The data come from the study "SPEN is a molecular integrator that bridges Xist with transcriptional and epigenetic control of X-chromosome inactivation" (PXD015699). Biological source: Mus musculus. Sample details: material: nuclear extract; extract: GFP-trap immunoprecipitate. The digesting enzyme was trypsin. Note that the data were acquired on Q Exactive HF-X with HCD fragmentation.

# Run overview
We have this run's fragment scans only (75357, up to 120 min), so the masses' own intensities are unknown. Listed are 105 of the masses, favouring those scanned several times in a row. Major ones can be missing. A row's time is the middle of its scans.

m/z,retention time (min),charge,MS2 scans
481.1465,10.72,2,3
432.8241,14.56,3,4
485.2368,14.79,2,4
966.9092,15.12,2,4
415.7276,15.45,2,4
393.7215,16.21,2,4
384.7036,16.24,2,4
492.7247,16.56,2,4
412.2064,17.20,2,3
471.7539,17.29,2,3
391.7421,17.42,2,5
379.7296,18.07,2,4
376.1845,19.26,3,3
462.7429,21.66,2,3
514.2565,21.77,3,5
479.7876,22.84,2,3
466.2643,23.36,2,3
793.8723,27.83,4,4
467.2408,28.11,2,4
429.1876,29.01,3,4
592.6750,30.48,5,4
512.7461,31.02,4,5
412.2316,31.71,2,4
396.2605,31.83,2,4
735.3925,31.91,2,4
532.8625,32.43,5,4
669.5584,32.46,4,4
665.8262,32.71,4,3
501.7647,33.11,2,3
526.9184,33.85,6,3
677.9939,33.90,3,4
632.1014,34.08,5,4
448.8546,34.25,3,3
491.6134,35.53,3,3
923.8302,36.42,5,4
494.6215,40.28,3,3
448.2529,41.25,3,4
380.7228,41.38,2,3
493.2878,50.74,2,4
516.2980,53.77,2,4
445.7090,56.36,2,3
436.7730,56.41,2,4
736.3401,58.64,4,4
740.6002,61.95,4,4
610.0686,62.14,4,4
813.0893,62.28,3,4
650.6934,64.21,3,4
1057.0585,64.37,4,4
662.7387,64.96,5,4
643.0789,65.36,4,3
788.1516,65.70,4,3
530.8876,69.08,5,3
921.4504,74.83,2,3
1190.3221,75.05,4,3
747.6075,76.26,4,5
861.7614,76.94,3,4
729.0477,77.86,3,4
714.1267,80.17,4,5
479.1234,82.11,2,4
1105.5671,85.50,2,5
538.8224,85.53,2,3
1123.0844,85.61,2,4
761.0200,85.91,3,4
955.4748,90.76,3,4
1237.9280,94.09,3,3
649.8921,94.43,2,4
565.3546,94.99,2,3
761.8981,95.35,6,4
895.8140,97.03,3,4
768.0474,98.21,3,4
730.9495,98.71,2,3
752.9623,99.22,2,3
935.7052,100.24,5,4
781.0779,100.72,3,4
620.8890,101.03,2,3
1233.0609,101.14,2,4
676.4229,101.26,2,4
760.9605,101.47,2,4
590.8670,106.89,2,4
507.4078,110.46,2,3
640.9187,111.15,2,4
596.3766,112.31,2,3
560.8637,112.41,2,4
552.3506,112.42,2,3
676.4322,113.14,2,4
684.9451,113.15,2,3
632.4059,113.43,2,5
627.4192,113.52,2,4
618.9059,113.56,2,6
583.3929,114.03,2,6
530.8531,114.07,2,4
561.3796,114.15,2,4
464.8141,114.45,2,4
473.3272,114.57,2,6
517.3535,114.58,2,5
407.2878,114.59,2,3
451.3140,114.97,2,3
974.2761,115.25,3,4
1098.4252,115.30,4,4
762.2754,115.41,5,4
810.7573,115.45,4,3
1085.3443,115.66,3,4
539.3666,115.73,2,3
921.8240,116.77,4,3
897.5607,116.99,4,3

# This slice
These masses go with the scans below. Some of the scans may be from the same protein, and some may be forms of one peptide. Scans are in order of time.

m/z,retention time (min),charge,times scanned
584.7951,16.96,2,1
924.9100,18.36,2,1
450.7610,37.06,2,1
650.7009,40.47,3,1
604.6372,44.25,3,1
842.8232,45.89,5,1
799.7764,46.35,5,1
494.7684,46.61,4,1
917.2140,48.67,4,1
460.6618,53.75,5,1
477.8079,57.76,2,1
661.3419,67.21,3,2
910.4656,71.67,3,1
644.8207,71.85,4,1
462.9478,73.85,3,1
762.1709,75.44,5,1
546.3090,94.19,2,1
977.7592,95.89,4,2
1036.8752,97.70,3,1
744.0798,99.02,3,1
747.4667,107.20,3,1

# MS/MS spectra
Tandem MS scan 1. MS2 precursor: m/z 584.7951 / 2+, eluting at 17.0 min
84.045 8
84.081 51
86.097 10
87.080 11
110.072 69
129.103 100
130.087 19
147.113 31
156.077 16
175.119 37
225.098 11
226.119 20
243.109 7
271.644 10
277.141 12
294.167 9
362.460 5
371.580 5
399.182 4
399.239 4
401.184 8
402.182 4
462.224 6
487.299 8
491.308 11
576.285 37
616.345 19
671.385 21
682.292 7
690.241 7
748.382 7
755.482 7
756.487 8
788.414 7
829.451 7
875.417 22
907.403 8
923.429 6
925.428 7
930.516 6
Possible identities:
  HRSGDELQAR | 99%
Annotated peaks:
* 84.045 = imm E-H2O
* 86.097 = imm L/I
* 110.072 = imm H
* 175.119 = y1
* 277.141 = b2-NH3
* 294.167 = b2
* 462.224 = b8++
* 487.299 = y4
* 576.285 = parent-NH3++
* 616.345 = y5
* 682.292 = b6
* 875.417 = y8
* 923.429 = b8

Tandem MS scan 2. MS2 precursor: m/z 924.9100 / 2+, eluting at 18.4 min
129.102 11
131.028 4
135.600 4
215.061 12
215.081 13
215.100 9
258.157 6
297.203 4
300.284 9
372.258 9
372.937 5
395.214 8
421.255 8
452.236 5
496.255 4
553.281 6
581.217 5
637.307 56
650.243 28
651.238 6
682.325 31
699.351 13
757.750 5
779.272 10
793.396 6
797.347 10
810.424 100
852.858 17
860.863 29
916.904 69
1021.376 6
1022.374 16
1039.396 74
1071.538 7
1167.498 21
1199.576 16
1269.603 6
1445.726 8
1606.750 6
Possible identities:
  RTHTGEKPYECPDCGR | 99%
Annotated peaks:
* 258.157 = b2
* 395.214 = b3
* 496.255 = b4
* 553.281 = b5
* 650.243 = y6
* 682.325 = b6
* 779.272 = y7
* 793.396 = b7-NH3
* 810.424 = b7
* 1021.376 = y9-H2O
* 1022.374 = y9-NH3
* 1039.396 = y9
* 1167.498 = y10
* 1199.576 = b10

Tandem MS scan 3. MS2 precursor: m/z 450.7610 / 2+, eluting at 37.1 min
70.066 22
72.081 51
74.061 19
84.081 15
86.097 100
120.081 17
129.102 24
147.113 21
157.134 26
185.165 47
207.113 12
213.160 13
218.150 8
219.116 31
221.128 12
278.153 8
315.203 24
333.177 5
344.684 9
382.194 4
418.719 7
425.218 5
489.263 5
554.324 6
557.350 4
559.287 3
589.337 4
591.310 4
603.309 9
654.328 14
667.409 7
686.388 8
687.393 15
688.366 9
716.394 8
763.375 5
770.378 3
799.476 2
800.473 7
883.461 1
Possible identities:
  ALLNGVDAK | 99%
Annotated peaks:
* 72.081 = imm V
* 84.081 = imm K-NH3
* 86.097 = imm L/I
* 129.102 = y1-H2O
* 147.113 = y1
* 157.134 = a2
* 218.150 = y2
* 333.177 = y3
* 489.263 = y5
* 603.309 = y6
* 716.394 = y7

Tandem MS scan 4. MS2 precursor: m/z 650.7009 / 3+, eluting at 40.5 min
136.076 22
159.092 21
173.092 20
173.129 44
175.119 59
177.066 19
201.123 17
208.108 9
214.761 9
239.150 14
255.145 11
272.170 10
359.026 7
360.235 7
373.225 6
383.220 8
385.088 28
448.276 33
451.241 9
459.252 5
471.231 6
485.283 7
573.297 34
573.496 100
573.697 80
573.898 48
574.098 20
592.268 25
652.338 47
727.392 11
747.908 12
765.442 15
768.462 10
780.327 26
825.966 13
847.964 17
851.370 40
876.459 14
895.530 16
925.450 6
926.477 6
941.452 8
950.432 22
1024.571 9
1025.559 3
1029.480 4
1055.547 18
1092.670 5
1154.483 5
Possible identities:
  VRIQETQAELPRGSIPR | 90%
Annotated peaks:
* 175.119 = y1
* 239.150 = b2-NH3
* 255.145 = y2-NH3
* 272.170 = y2
* 383.220 = y7-NH3++
* 448.276 = y8++
* 727.392 = y13++
* 765.442 = y7-NH3
* 847.964 = y15++
* 1055.547 = b9

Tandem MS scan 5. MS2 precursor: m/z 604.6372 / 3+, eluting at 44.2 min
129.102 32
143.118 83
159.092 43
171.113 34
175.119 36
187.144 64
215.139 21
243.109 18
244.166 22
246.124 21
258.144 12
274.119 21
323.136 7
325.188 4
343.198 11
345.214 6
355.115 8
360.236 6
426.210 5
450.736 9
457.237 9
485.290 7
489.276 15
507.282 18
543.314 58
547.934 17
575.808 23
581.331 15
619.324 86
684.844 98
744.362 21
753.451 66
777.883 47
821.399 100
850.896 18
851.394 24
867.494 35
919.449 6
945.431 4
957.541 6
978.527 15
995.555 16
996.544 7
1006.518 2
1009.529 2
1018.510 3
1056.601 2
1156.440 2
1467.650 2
Possible identities:
  GLSWMSHLRPGQASER | 99%
Annotated peaks:
* 143.118 = a2
* 159.092 = imm W
* 171.113 = b2
* 175.119 = y1
* 246.124 = int. SW-CO
* 258.144 = b3
* 274.119 = int. SW
* 426.210 = b4-H2O
* 450.736 = y8++
* 507.282 = y9++
* 547.934 = y14+++
* 575.808 = y10++
* 619.324 = y11++
* 684.844 = y12++
* 744.362 = y7
* 777.883 = y13++
* 821.399 = y14++
Likely also present: TLQNPLPTTPK [z=2] - b2 215.139, y2 244.166, b3 343.198, y3 345.214, y5 543.314, y7 753.451, y8 867.494, y9 995.555

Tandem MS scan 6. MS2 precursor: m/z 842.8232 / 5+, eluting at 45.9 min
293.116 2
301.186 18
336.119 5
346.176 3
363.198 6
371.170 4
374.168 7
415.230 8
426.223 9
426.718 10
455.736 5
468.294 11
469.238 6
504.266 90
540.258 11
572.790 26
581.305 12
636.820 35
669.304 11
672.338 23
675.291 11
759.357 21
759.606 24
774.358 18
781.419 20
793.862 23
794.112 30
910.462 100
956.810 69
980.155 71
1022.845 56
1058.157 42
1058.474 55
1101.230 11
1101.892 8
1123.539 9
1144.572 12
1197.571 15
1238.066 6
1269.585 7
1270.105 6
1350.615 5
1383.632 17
Possible identities:
  RTPLPSEEPHQASLSSTLQRPSSLSSQQSWSTRAESTR | 60%
  none of these | 40%
Annotated peaks:
* 346.176 = y3-NH3
* 363.198 = y3
* 455.736 = b8++
* 468.294 = b4
* 504.266 = b9++
* 572.790 = b10++
* 636.820 = b11++
* 672.338 = b12++
* 781.419 = b7
* 910.462 = b8
* 980.155 = y27+++
* 1022.845 = y28+++
* 1101.892 = b30+++
* 1144.572 = b10

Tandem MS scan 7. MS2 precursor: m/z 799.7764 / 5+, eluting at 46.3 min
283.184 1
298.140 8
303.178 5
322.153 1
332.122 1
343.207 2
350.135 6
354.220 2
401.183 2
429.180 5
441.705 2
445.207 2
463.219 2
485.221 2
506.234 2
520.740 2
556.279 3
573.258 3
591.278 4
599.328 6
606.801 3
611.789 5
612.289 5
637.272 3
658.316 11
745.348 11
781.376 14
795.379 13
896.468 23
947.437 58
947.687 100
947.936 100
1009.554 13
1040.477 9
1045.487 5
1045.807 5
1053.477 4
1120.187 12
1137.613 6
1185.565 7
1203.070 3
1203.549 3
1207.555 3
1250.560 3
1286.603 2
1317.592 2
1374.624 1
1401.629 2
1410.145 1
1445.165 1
Possible identities:
  AHPAEMPKEDSTTFANREDSVVAETQLASHSPEEQR | 90%
Annotated peaks:
* 303.178 = y2
* 441.705 = y7++
* 485.221 = y8++
* 506.234 = b5
* 520.740 = y9++
* 637.272 = b6
* 658.316 = y5
* 745.348 = y6
* 1040.477 = y9
* 1120.187 = y30+++
* 1445.165 = y26++

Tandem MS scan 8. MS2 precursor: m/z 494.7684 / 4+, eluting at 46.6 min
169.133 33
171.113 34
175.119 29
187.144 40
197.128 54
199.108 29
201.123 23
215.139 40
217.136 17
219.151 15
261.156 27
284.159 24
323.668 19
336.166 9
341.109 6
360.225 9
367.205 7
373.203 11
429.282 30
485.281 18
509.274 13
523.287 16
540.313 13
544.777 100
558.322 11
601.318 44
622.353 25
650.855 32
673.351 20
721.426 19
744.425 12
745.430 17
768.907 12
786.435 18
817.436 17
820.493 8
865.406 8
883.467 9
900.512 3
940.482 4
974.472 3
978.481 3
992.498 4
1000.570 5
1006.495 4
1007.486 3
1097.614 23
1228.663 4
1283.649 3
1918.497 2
Possible identities:
  LTPTPTHMPTILDEPGKK | 90%
Annotated peaks:
* 187.144 = a2
* 197.128 = b2-H2O
* 215.139 = b2
* 336.166 = int. PTH
* 429.282 = y4
* 540.313 = y5-H2O
* 558.322 = y5
* 673.351 = y6
* 786.435 = y7
* 1000.570 = y9
* 1097.614 = y10
* 1228.663 = y11

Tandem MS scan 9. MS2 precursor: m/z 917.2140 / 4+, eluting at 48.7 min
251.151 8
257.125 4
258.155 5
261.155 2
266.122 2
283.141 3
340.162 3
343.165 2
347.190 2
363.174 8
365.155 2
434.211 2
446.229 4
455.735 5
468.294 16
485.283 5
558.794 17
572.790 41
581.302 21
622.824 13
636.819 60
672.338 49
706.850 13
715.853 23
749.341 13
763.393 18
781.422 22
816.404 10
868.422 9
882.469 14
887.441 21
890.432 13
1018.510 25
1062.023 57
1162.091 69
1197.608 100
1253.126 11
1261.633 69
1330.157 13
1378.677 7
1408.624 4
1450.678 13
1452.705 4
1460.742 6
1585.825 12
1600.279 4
Possible identities:
  RTPLPSEEPHQASLSSTLQRPSSLSSQQSWSTR | 90%
Annotated peaks:
* 257.125 = int. QQ
* 258.155 = b2
* 266.122 = int. HQ
* 363.174 = int. PHQ
* 434.211 = int. PHQA
* 455.735 = b8++
* 468.294 = b4
* 572.790 = b10++
* 636.819 = b11++
* 672.338 = b12++
* 706.850 = b13-H2O++
* 715.853 = b13++
* 763.393 = b14-H2O++
* 781.422 = b7
* 1018.510 = y18++
* 1062.023 = y19++
* 1162.091 = y21++
* 1197.608 = y22++
* 1253.126 = y23-NH3++
* 1261.633 = y23++
* 1330.157 = y24++
* 1378.677 = y25++
* 1450.678 = y13

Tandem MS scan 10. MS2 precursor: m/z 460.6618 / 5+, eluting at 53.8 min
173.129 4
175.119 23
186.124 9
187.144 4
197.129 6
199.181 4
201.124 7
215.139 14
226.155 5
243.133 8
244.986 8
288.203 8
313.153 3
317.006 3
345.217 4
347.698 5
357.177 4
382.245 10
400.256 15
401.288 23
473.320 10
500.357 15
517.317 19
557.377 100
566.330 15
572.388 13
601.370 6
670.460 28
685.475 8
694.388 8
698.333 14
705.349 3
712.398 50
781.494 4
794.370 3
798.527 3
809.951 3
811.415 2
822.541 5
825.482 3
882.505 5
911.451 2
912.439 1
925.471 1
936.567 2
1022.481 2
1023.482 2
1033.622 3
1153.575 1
Possible identities:
  LENVPKEDLDLPNHLVGLKR | 99%
Annotated peaks:
* 175.119 = y1
* 215.139 = a2
* 243.133 = b2
* 345.217 = y9+++
* 357.177 = b3
* 473.320 = y4
* 517.317 = y9++
* 572.388 = y5
* 685.475 = y6
* 698.333 = int. PKEDLD
* 809.951 = y14++
* 822.541 = y7
* 925.471 = b8
* 936.567 = y8
* 1033.622 = y9
* 1153.575 = b10

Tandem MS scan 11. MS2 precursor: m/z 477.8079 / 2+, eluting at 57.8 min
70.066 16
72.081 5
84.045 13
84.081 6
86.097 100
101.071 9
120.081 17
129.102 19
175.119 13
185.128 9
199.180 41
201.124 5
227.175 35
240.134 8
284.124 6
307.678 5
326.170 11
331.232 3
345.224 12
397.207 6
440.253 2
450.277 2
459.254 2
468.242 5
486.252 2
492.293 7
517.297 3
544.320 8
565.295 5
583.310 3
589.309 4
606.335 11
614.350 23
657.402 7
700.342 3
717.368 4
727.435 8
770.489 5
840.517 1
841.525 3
Possible identities:
  LALLQQLR | 90%
Annotated peaks:
* 84.045 = imm Q-NH3
* 86.097 = imm L/I
* 101.071 = imm Q
* 175.119 = y1
* 185.128 = b2
* 544.320 = y4
* 657.402 = y5
* 770.489 = y6
* 841.525 = y7
Likely also present: EKPIDLQNFGLR [z=3] - y3 345.224, y4 492.293, b5 583.310, y5 606.335

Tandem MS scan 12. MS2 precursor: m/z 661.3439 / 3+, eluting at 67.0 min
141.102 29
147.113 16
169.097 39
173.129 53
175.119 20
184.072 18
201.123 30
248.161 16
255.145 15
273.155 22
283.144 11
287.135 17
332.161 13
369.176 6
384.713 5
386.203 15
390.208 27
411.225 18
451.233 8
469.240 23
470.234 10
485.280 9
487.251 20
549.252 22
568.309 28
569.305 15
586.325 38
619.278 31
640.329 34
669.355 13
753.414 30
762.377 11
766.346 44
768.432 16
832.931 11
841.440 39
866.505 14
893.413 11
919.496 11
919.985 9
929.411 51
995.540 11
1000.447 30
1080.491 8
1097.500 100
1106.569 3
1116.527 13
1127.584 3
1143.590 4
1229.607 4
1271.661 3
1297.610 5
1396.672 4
Possible identities:
  GSGVSTRDVQELLTQYTK | 99%
Annotated peaks:
* 147.113 = y1
* 184.072 = b3-H2O
* 248.161 = y2
* 283.144 = b4-H2O
* 411.225 = y3
* 640.329 = y5
* 669.355 = y11++
* 753.414 = y6
* 832.931 = y14-NH3++
* 841.440 = y14++
* 866.505 = y7
* 919.496 = y16++
* 995.540 = y8
* 1106.569 = y9-NH3
* 1116.527 = b11
* 1229.607 = b12
Likely also present: TVTNAVVTVPAYFNDSQR [z=3] - y1 175.119, b2 201.123, y3 390.208, b5 487.251, y5 619.278, y6 766.346, y7 929.411, y8 1000.447, y9 1097.500, y11 1297.610

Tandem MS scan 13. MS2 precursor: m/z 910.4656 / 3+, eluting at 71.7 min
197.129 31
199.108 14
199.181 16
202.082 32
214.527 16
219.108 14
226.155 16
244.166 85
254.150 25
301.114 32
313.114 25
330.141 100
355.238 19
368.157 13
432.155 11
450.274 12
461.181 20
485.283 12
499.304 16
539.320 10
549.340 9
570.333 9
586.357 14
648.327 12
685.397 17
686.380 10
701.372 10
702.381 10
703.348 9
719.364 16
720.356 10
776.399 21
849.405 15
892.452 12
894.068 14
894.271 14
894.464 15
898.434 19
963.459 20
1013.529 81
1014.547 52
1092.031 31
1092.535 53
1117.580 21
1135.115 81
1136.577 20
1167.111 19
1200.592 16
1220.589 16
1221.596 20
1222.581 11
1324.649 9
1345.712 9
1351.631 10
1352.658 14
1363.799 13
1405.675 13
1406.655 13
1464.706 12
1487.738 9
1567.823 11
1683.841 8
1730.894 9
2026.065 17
Possible identities:
  SNQMPGLSALYSSEHSLLLDKVDPK | 90%
Annotated peaks:
* 202.082 = b2
* 226.155 = y2-H2O
* 244.166 = y2
* 313.114 = b3-NH3
* 330.141 = b3
* 461.181 = b4
* 539.320 = int. PGLSAL
* 586.357 = y5
* 1135.115 = y21++
* 1136.577 = b21++
* 1567.823 = y14
* 1730.894 = y15

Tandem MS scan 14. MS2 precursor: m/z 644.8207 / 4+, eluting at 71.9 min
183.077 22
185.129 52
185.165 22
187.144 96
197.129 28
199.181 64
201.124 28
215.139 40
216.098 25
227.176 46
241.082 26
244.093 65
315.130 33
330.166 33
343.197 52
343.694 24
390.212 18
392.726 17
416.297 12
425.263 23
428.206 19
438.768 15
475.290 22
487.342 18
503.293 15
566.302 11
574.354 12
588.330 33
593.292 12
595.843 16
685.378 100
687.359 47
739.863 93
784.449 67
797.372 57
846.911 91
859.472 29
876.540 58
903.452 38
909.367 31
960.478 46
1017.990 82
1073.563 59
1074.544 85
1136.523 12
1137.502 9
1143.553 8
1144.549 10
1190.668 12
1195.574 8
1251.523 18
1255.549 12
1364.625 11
Possible identities:
  IADQLDNIVDMREYDVPYHIR selected as M+1 | 99%
Annotated peaks:
* 185.129 = b2
* 197.129 = int. VP
* 216.098 = int. DQ-CO
* 244.093 = int. DQ
* 315.130 = int. ADQ
* 343.197 = y5++
* 392.726 = y6++
* 425.263 = y3
* 428.206 = b4
* 588.330 = y4
* 685.378 = y5
* 739.863 = y11++
* 784.449 = y6
* 797.372 = y12++
* 846.911 = y13++
* 903.452 = y14++
* 960.478 = y15++
* 1017.990 = y16++
* 1074.544 = y17++
* 1144.549 = b19++

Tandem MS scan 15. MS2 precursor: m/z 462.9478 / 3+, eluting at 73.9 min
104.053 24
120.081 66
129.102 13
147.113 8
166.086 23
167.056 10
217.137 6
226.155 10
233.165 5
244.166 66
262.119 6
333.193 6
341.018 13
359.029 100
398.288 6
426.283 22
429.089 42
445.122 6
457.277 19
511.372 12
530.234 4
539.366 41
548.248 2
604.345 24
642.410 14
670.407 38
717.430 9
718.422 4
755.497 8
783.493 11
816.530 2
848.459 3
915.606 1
Possible identities:
  RGVLLMLFGGVPK | 99%
Annotated peaks:
* 104.053 = imm M
* 120.081 = imm F
* 129.102 = y1-H2O
* 147.113 = y1
* 226.155 = y2-H2O
* 244.166 = y2
* 262.119 = int. FGG
* 398.288 = a4
* 426.283 = b4
* 457.277 = y5
* 511.372 = a5
* 539.366 = b5
* 604.345 = y6
* 642.410 = a6
* 670.407 = b6
* 717.430 = y7
* 755.497 = a7
* 783.493 = b7

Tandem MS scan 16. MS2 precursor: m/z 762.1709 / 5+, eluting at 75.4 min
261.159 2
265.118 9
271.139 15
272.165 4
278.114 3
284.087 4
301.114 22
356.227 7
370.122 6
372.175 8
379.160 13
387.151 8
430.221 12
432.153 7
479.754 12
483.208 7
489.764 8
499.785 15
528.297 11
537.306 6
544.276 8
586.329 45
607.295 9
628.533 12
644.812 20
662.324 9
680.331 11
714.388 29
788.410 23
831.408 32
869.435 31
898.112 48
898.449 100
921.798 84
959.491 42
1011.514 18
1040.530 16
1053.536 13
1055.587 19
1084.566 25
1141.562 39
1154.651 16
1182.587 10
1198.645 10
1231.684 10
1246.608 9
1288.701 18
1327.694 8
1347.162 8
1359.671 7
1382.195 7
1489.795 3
Possible identities:
  NADMQEELIASLEEQLKLNGEQSEEHSASAPRPR | 90%
Annotated peaks:
* 284.087 = b3-NH3
* 301.114 = b3
* 356.227 = int. KLN
* 372.175 = int. EEL
* 387.151 = int. QEE
* 432.153 = b4
* 489.764 = y9++
* 662.324 = y12++
* 831.408 = y22+++
* 898.112 = y24+++
* 898.449 = y24+++ iso1
* 921.798 = y25+++
* 959.491 = y26+++
* 1053.536 = y19++
* 1246.608 = y22++
* 1382.195 = y25++

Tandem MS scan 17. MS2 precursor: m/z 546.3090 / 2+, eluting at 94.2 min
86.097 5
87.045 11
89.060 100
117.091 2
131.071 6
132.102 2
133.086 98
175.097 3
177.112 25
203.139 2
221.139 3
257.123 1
Possible identities:
  NAAVFSSVLAL | 90%
Annotated peaks:
* 86.097 = imm L/I
* 132.102 = y1
* 203.139 = y2
* 257.123 = b3

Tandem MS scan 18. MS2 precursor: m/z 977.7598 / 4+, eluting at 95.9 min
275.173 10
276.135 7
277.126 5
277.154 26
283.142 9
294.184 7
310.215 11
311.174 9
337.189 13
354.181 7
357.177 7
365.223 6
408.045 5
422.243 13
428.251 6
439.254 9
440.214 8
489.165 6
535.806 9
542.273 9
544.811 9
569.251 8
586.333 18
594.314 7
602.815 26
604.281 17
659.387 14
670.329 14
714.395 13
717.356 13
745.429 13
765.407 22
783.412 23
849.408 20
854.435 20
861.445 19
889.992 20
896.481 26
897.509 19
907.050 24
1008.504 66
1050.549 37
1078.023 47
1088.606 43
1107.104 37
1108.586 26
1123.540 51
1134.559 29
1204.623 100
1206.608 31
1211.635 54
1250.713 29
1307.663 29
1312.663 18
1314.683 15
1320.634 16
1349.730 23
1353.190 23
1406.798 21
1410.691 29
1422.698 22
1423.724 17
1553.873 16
Possible identities:
  YLSFEAEEKLAEWVLIQREQQLPVNEETLFQK | 90%
Annotated peaks:
* 275.173 = y2
* 277.154 = b2
* 311.174 = int. PVN
* 422.243 = y3
* 440.214 = int. PVNE
* 542.273 = int. QREQ
* 602.815 = y10++
* 765.407 = y6
* 1008.504 = y8
* 1050.549 = y17++
* 1107.104 = y18++
* 1204.623 = y10
* 1349.730 = y22++
* 1410.691 = b12
Likely also present: IPVIENLGATLDQFDAIDFSDNEIRK [z=3] - b3 310.215, y5 659.387, y7 861.445, y9 1123.540, y11 1307.663, y12 1422.698

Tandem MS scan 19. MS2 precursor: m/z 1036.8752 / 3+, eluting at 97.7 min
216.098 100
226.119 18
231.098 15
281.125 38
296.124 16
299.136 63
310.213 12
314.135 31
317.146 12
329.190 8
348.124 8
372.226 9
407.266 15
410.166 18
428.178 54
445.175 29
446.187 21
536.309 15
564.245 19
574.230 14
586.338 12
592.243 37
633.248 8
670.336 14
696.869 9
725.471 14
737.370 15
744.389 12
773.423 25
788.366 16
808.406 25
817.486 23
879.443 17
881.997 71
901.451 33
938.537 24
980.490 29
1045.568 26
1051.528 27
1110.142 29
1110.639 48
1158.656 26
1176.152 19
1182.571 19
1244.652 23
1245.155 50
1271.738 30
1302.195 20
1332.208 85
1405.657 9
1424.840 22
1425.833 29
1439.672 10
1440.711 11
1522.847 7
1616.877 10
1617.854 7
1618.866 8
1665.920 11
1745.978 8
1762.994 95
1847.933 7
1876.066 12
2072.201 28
Possible identities:
  NTTEPSEMFPVLPGSHLLLNNPALEFIK | 99%
Annotated peaks:
* 216.098 = b2
* 231.098 = int. TE
* 296.124 = int. EPS-H2O
* 299.136 = b3-H2O
* 310.213 = int. PVL
* 314.135 = int. EPS
* 317.146 = b3
* 348.124 = int. SEM
* 407.266 = y3
* 428.178 = b4-H2O
* 445.175 = int. PSEM
* 446.187 = b4
* 536.309 = y4
* 592.243 = int. PSEMF
* 817.486 = y7
* 881.997 = y16++
* 938.537 = y17++
* 1045.568 = y9
* 1110.142 = y20++
* 1110.639 = y20++ iso1
* 1158.656 = y10
* 1271.738 = y11
* 1332.208 = y24++
* 1665.920 = y15
* 1745.978 = y16-NH3
* 1762.994 = y16
* 1876.066 = y17
* 2072.201 = y19
Likely also present: DIKEKLCYVALDFEQEMATAASSSSLEK [z=3] - y7 737.370, y8 808.406, y9 879.443, y10 980.490, y11 1051.528, y12 1182.571, y14 1439.672

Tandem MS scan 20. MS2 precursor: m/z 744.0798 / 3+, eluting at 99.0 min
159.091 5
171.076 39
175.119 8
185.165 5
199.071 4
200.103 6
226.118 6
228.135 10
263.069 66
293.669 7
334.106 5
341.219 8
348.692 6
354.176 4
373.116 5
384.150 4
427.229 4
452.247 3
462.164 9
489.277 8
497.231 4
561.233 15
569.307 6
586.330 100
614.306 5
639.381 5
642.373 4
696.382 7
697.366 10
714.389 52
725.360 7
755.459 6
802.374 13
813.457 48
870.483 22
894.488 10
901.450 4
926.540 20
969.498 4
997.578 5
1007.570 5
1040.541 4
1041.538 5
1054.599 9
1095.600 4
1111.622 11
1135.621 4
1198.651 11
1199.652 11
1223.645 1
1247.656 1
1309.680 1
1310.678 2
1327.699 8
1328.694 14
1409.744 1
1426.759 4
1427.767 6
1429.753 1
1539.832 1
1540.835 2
Possible identities:
  RFPQLLDPQQLAAEILSYK | 90%
Annotated peaks:
* 427.229 = b7-NH3++
* 642.373 = b5
* 755.459 = b6
* 870.483 = b7
* 894.488 = y8
* 1007.570 = y9
* 1095.600 = b9
* 1135.621 = y10
* 1223.645 = b10

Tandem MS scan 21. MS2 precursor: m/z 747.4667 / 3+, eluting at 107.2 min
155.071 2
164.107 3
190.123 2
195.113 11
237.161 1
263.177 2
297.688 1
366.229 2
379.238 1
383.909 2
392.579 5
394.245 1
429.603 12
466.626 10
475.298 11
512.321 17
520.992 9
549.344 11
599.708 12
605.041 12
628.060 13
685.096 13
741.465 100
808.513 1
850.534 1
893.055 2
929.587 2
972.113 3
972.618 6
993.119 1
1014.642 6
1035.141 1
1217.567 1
Possible identities: no reliable match

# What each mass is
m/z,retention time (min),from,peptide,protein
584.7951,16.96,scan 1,HRSGDELQAR,Usp36
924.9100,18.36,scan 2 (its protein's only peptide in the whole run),RTHTGEKPYECPDCGR,Zfp819 (rests on one peptide)
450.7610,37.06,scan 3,ALLNGVDAK,Usp36
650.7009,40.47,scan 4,VRIQETQAELPRGSIPR,Mcm6
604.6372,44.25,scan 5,GLSWMSHLRPGQASER,Pogz
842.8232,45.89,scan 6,RTPLPSEEPHQASLSSTLQRPSSLSSQQSWSTRAESTR (uncertain),"Lmo7, if the peptide is right"
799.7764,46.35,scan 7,AHPAEMPKEDSTTFANREDSVVAETQLASHSPEEQR,Lmo7
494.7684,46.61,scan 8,LTPTPTHMPTILDEPGKK,Usp36
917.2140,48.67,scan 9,RTPLPSEEPHQASLSSTLQRPSSLSSQQSWSTR,Lmo7
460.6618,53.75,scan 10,LENVPKEDLDLPNHLVGLKR,Pole
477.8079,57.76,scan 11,LALLQQLR,Arhgap11a
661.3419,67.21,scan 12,GSGVSTRDVQELLTQYTK,Srp54
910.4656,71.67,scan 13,SNQMPGLSALYSSEHSLLLDKVDPK,Pole
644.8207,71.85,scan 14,IADQLDNIVDMREYDVPYHIR selected as M+1,Pole
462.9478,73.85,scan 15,RGVLLMLFGGVPK,Mcm6
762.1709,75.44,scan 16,NADMQEELIASLEEQLKLNGEQSEEHSASAPRPR,Pogz
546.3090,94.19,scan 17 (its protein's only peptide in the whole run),NAAVFSSVLAL,Pan2 (rests on one peptide)
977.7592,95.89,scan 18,YLSFEAEEKLAEWVLIQREQQLPVNEETLFQK,Pogz
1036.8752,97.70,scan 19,NTTEPSEMFPVLPGSHLLLNNPALEFIK,Pole
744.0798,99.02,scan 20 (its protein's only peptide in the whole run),RFPQLLDPQQLAAEILSYK,Zc3h12a (rests on one peptide)
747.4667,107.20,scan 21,unknown,-

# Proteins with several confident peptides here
- Scans 1, 3 and 8: 3 peptides of Ubiquitin carboxyl-terminal hydrolase 36 (Usp36, B1AQJ2). These scans cover residues 73-82, 517-534 and 649-657 of its 1098 residues.
- Scans 4 and 15: 2 peptides of DNA replication licensing factor MCM6 (Mcm6, P97311). These scans cover residues 206-222 and 366-378 of its 821 residues.
- Scans 5, 16 and 18: 3 peptides of Pogo transposable element with ZNF domain (Pogz, Q8BZH4). These scans cover residues 845-860, 1018-1049 and 1338-1371 of its 1409 residues.
- Scans 7 and 9: 2 peptides of LIM domain only 7 (Lmo7, E9PYF4). These scans cover residues 783-818 and 849-881 of its 1699 residues. Scan 6 may belong here too.
- Scans 10, 13, 14 and 19: 4 peptides of DNA polymerase epsilon catalytic subunit A (Pole, Q9WVF7). These scans cover residues 131-150, 211-231, 1519-1543 and 2076-2103 of its 2283 residues.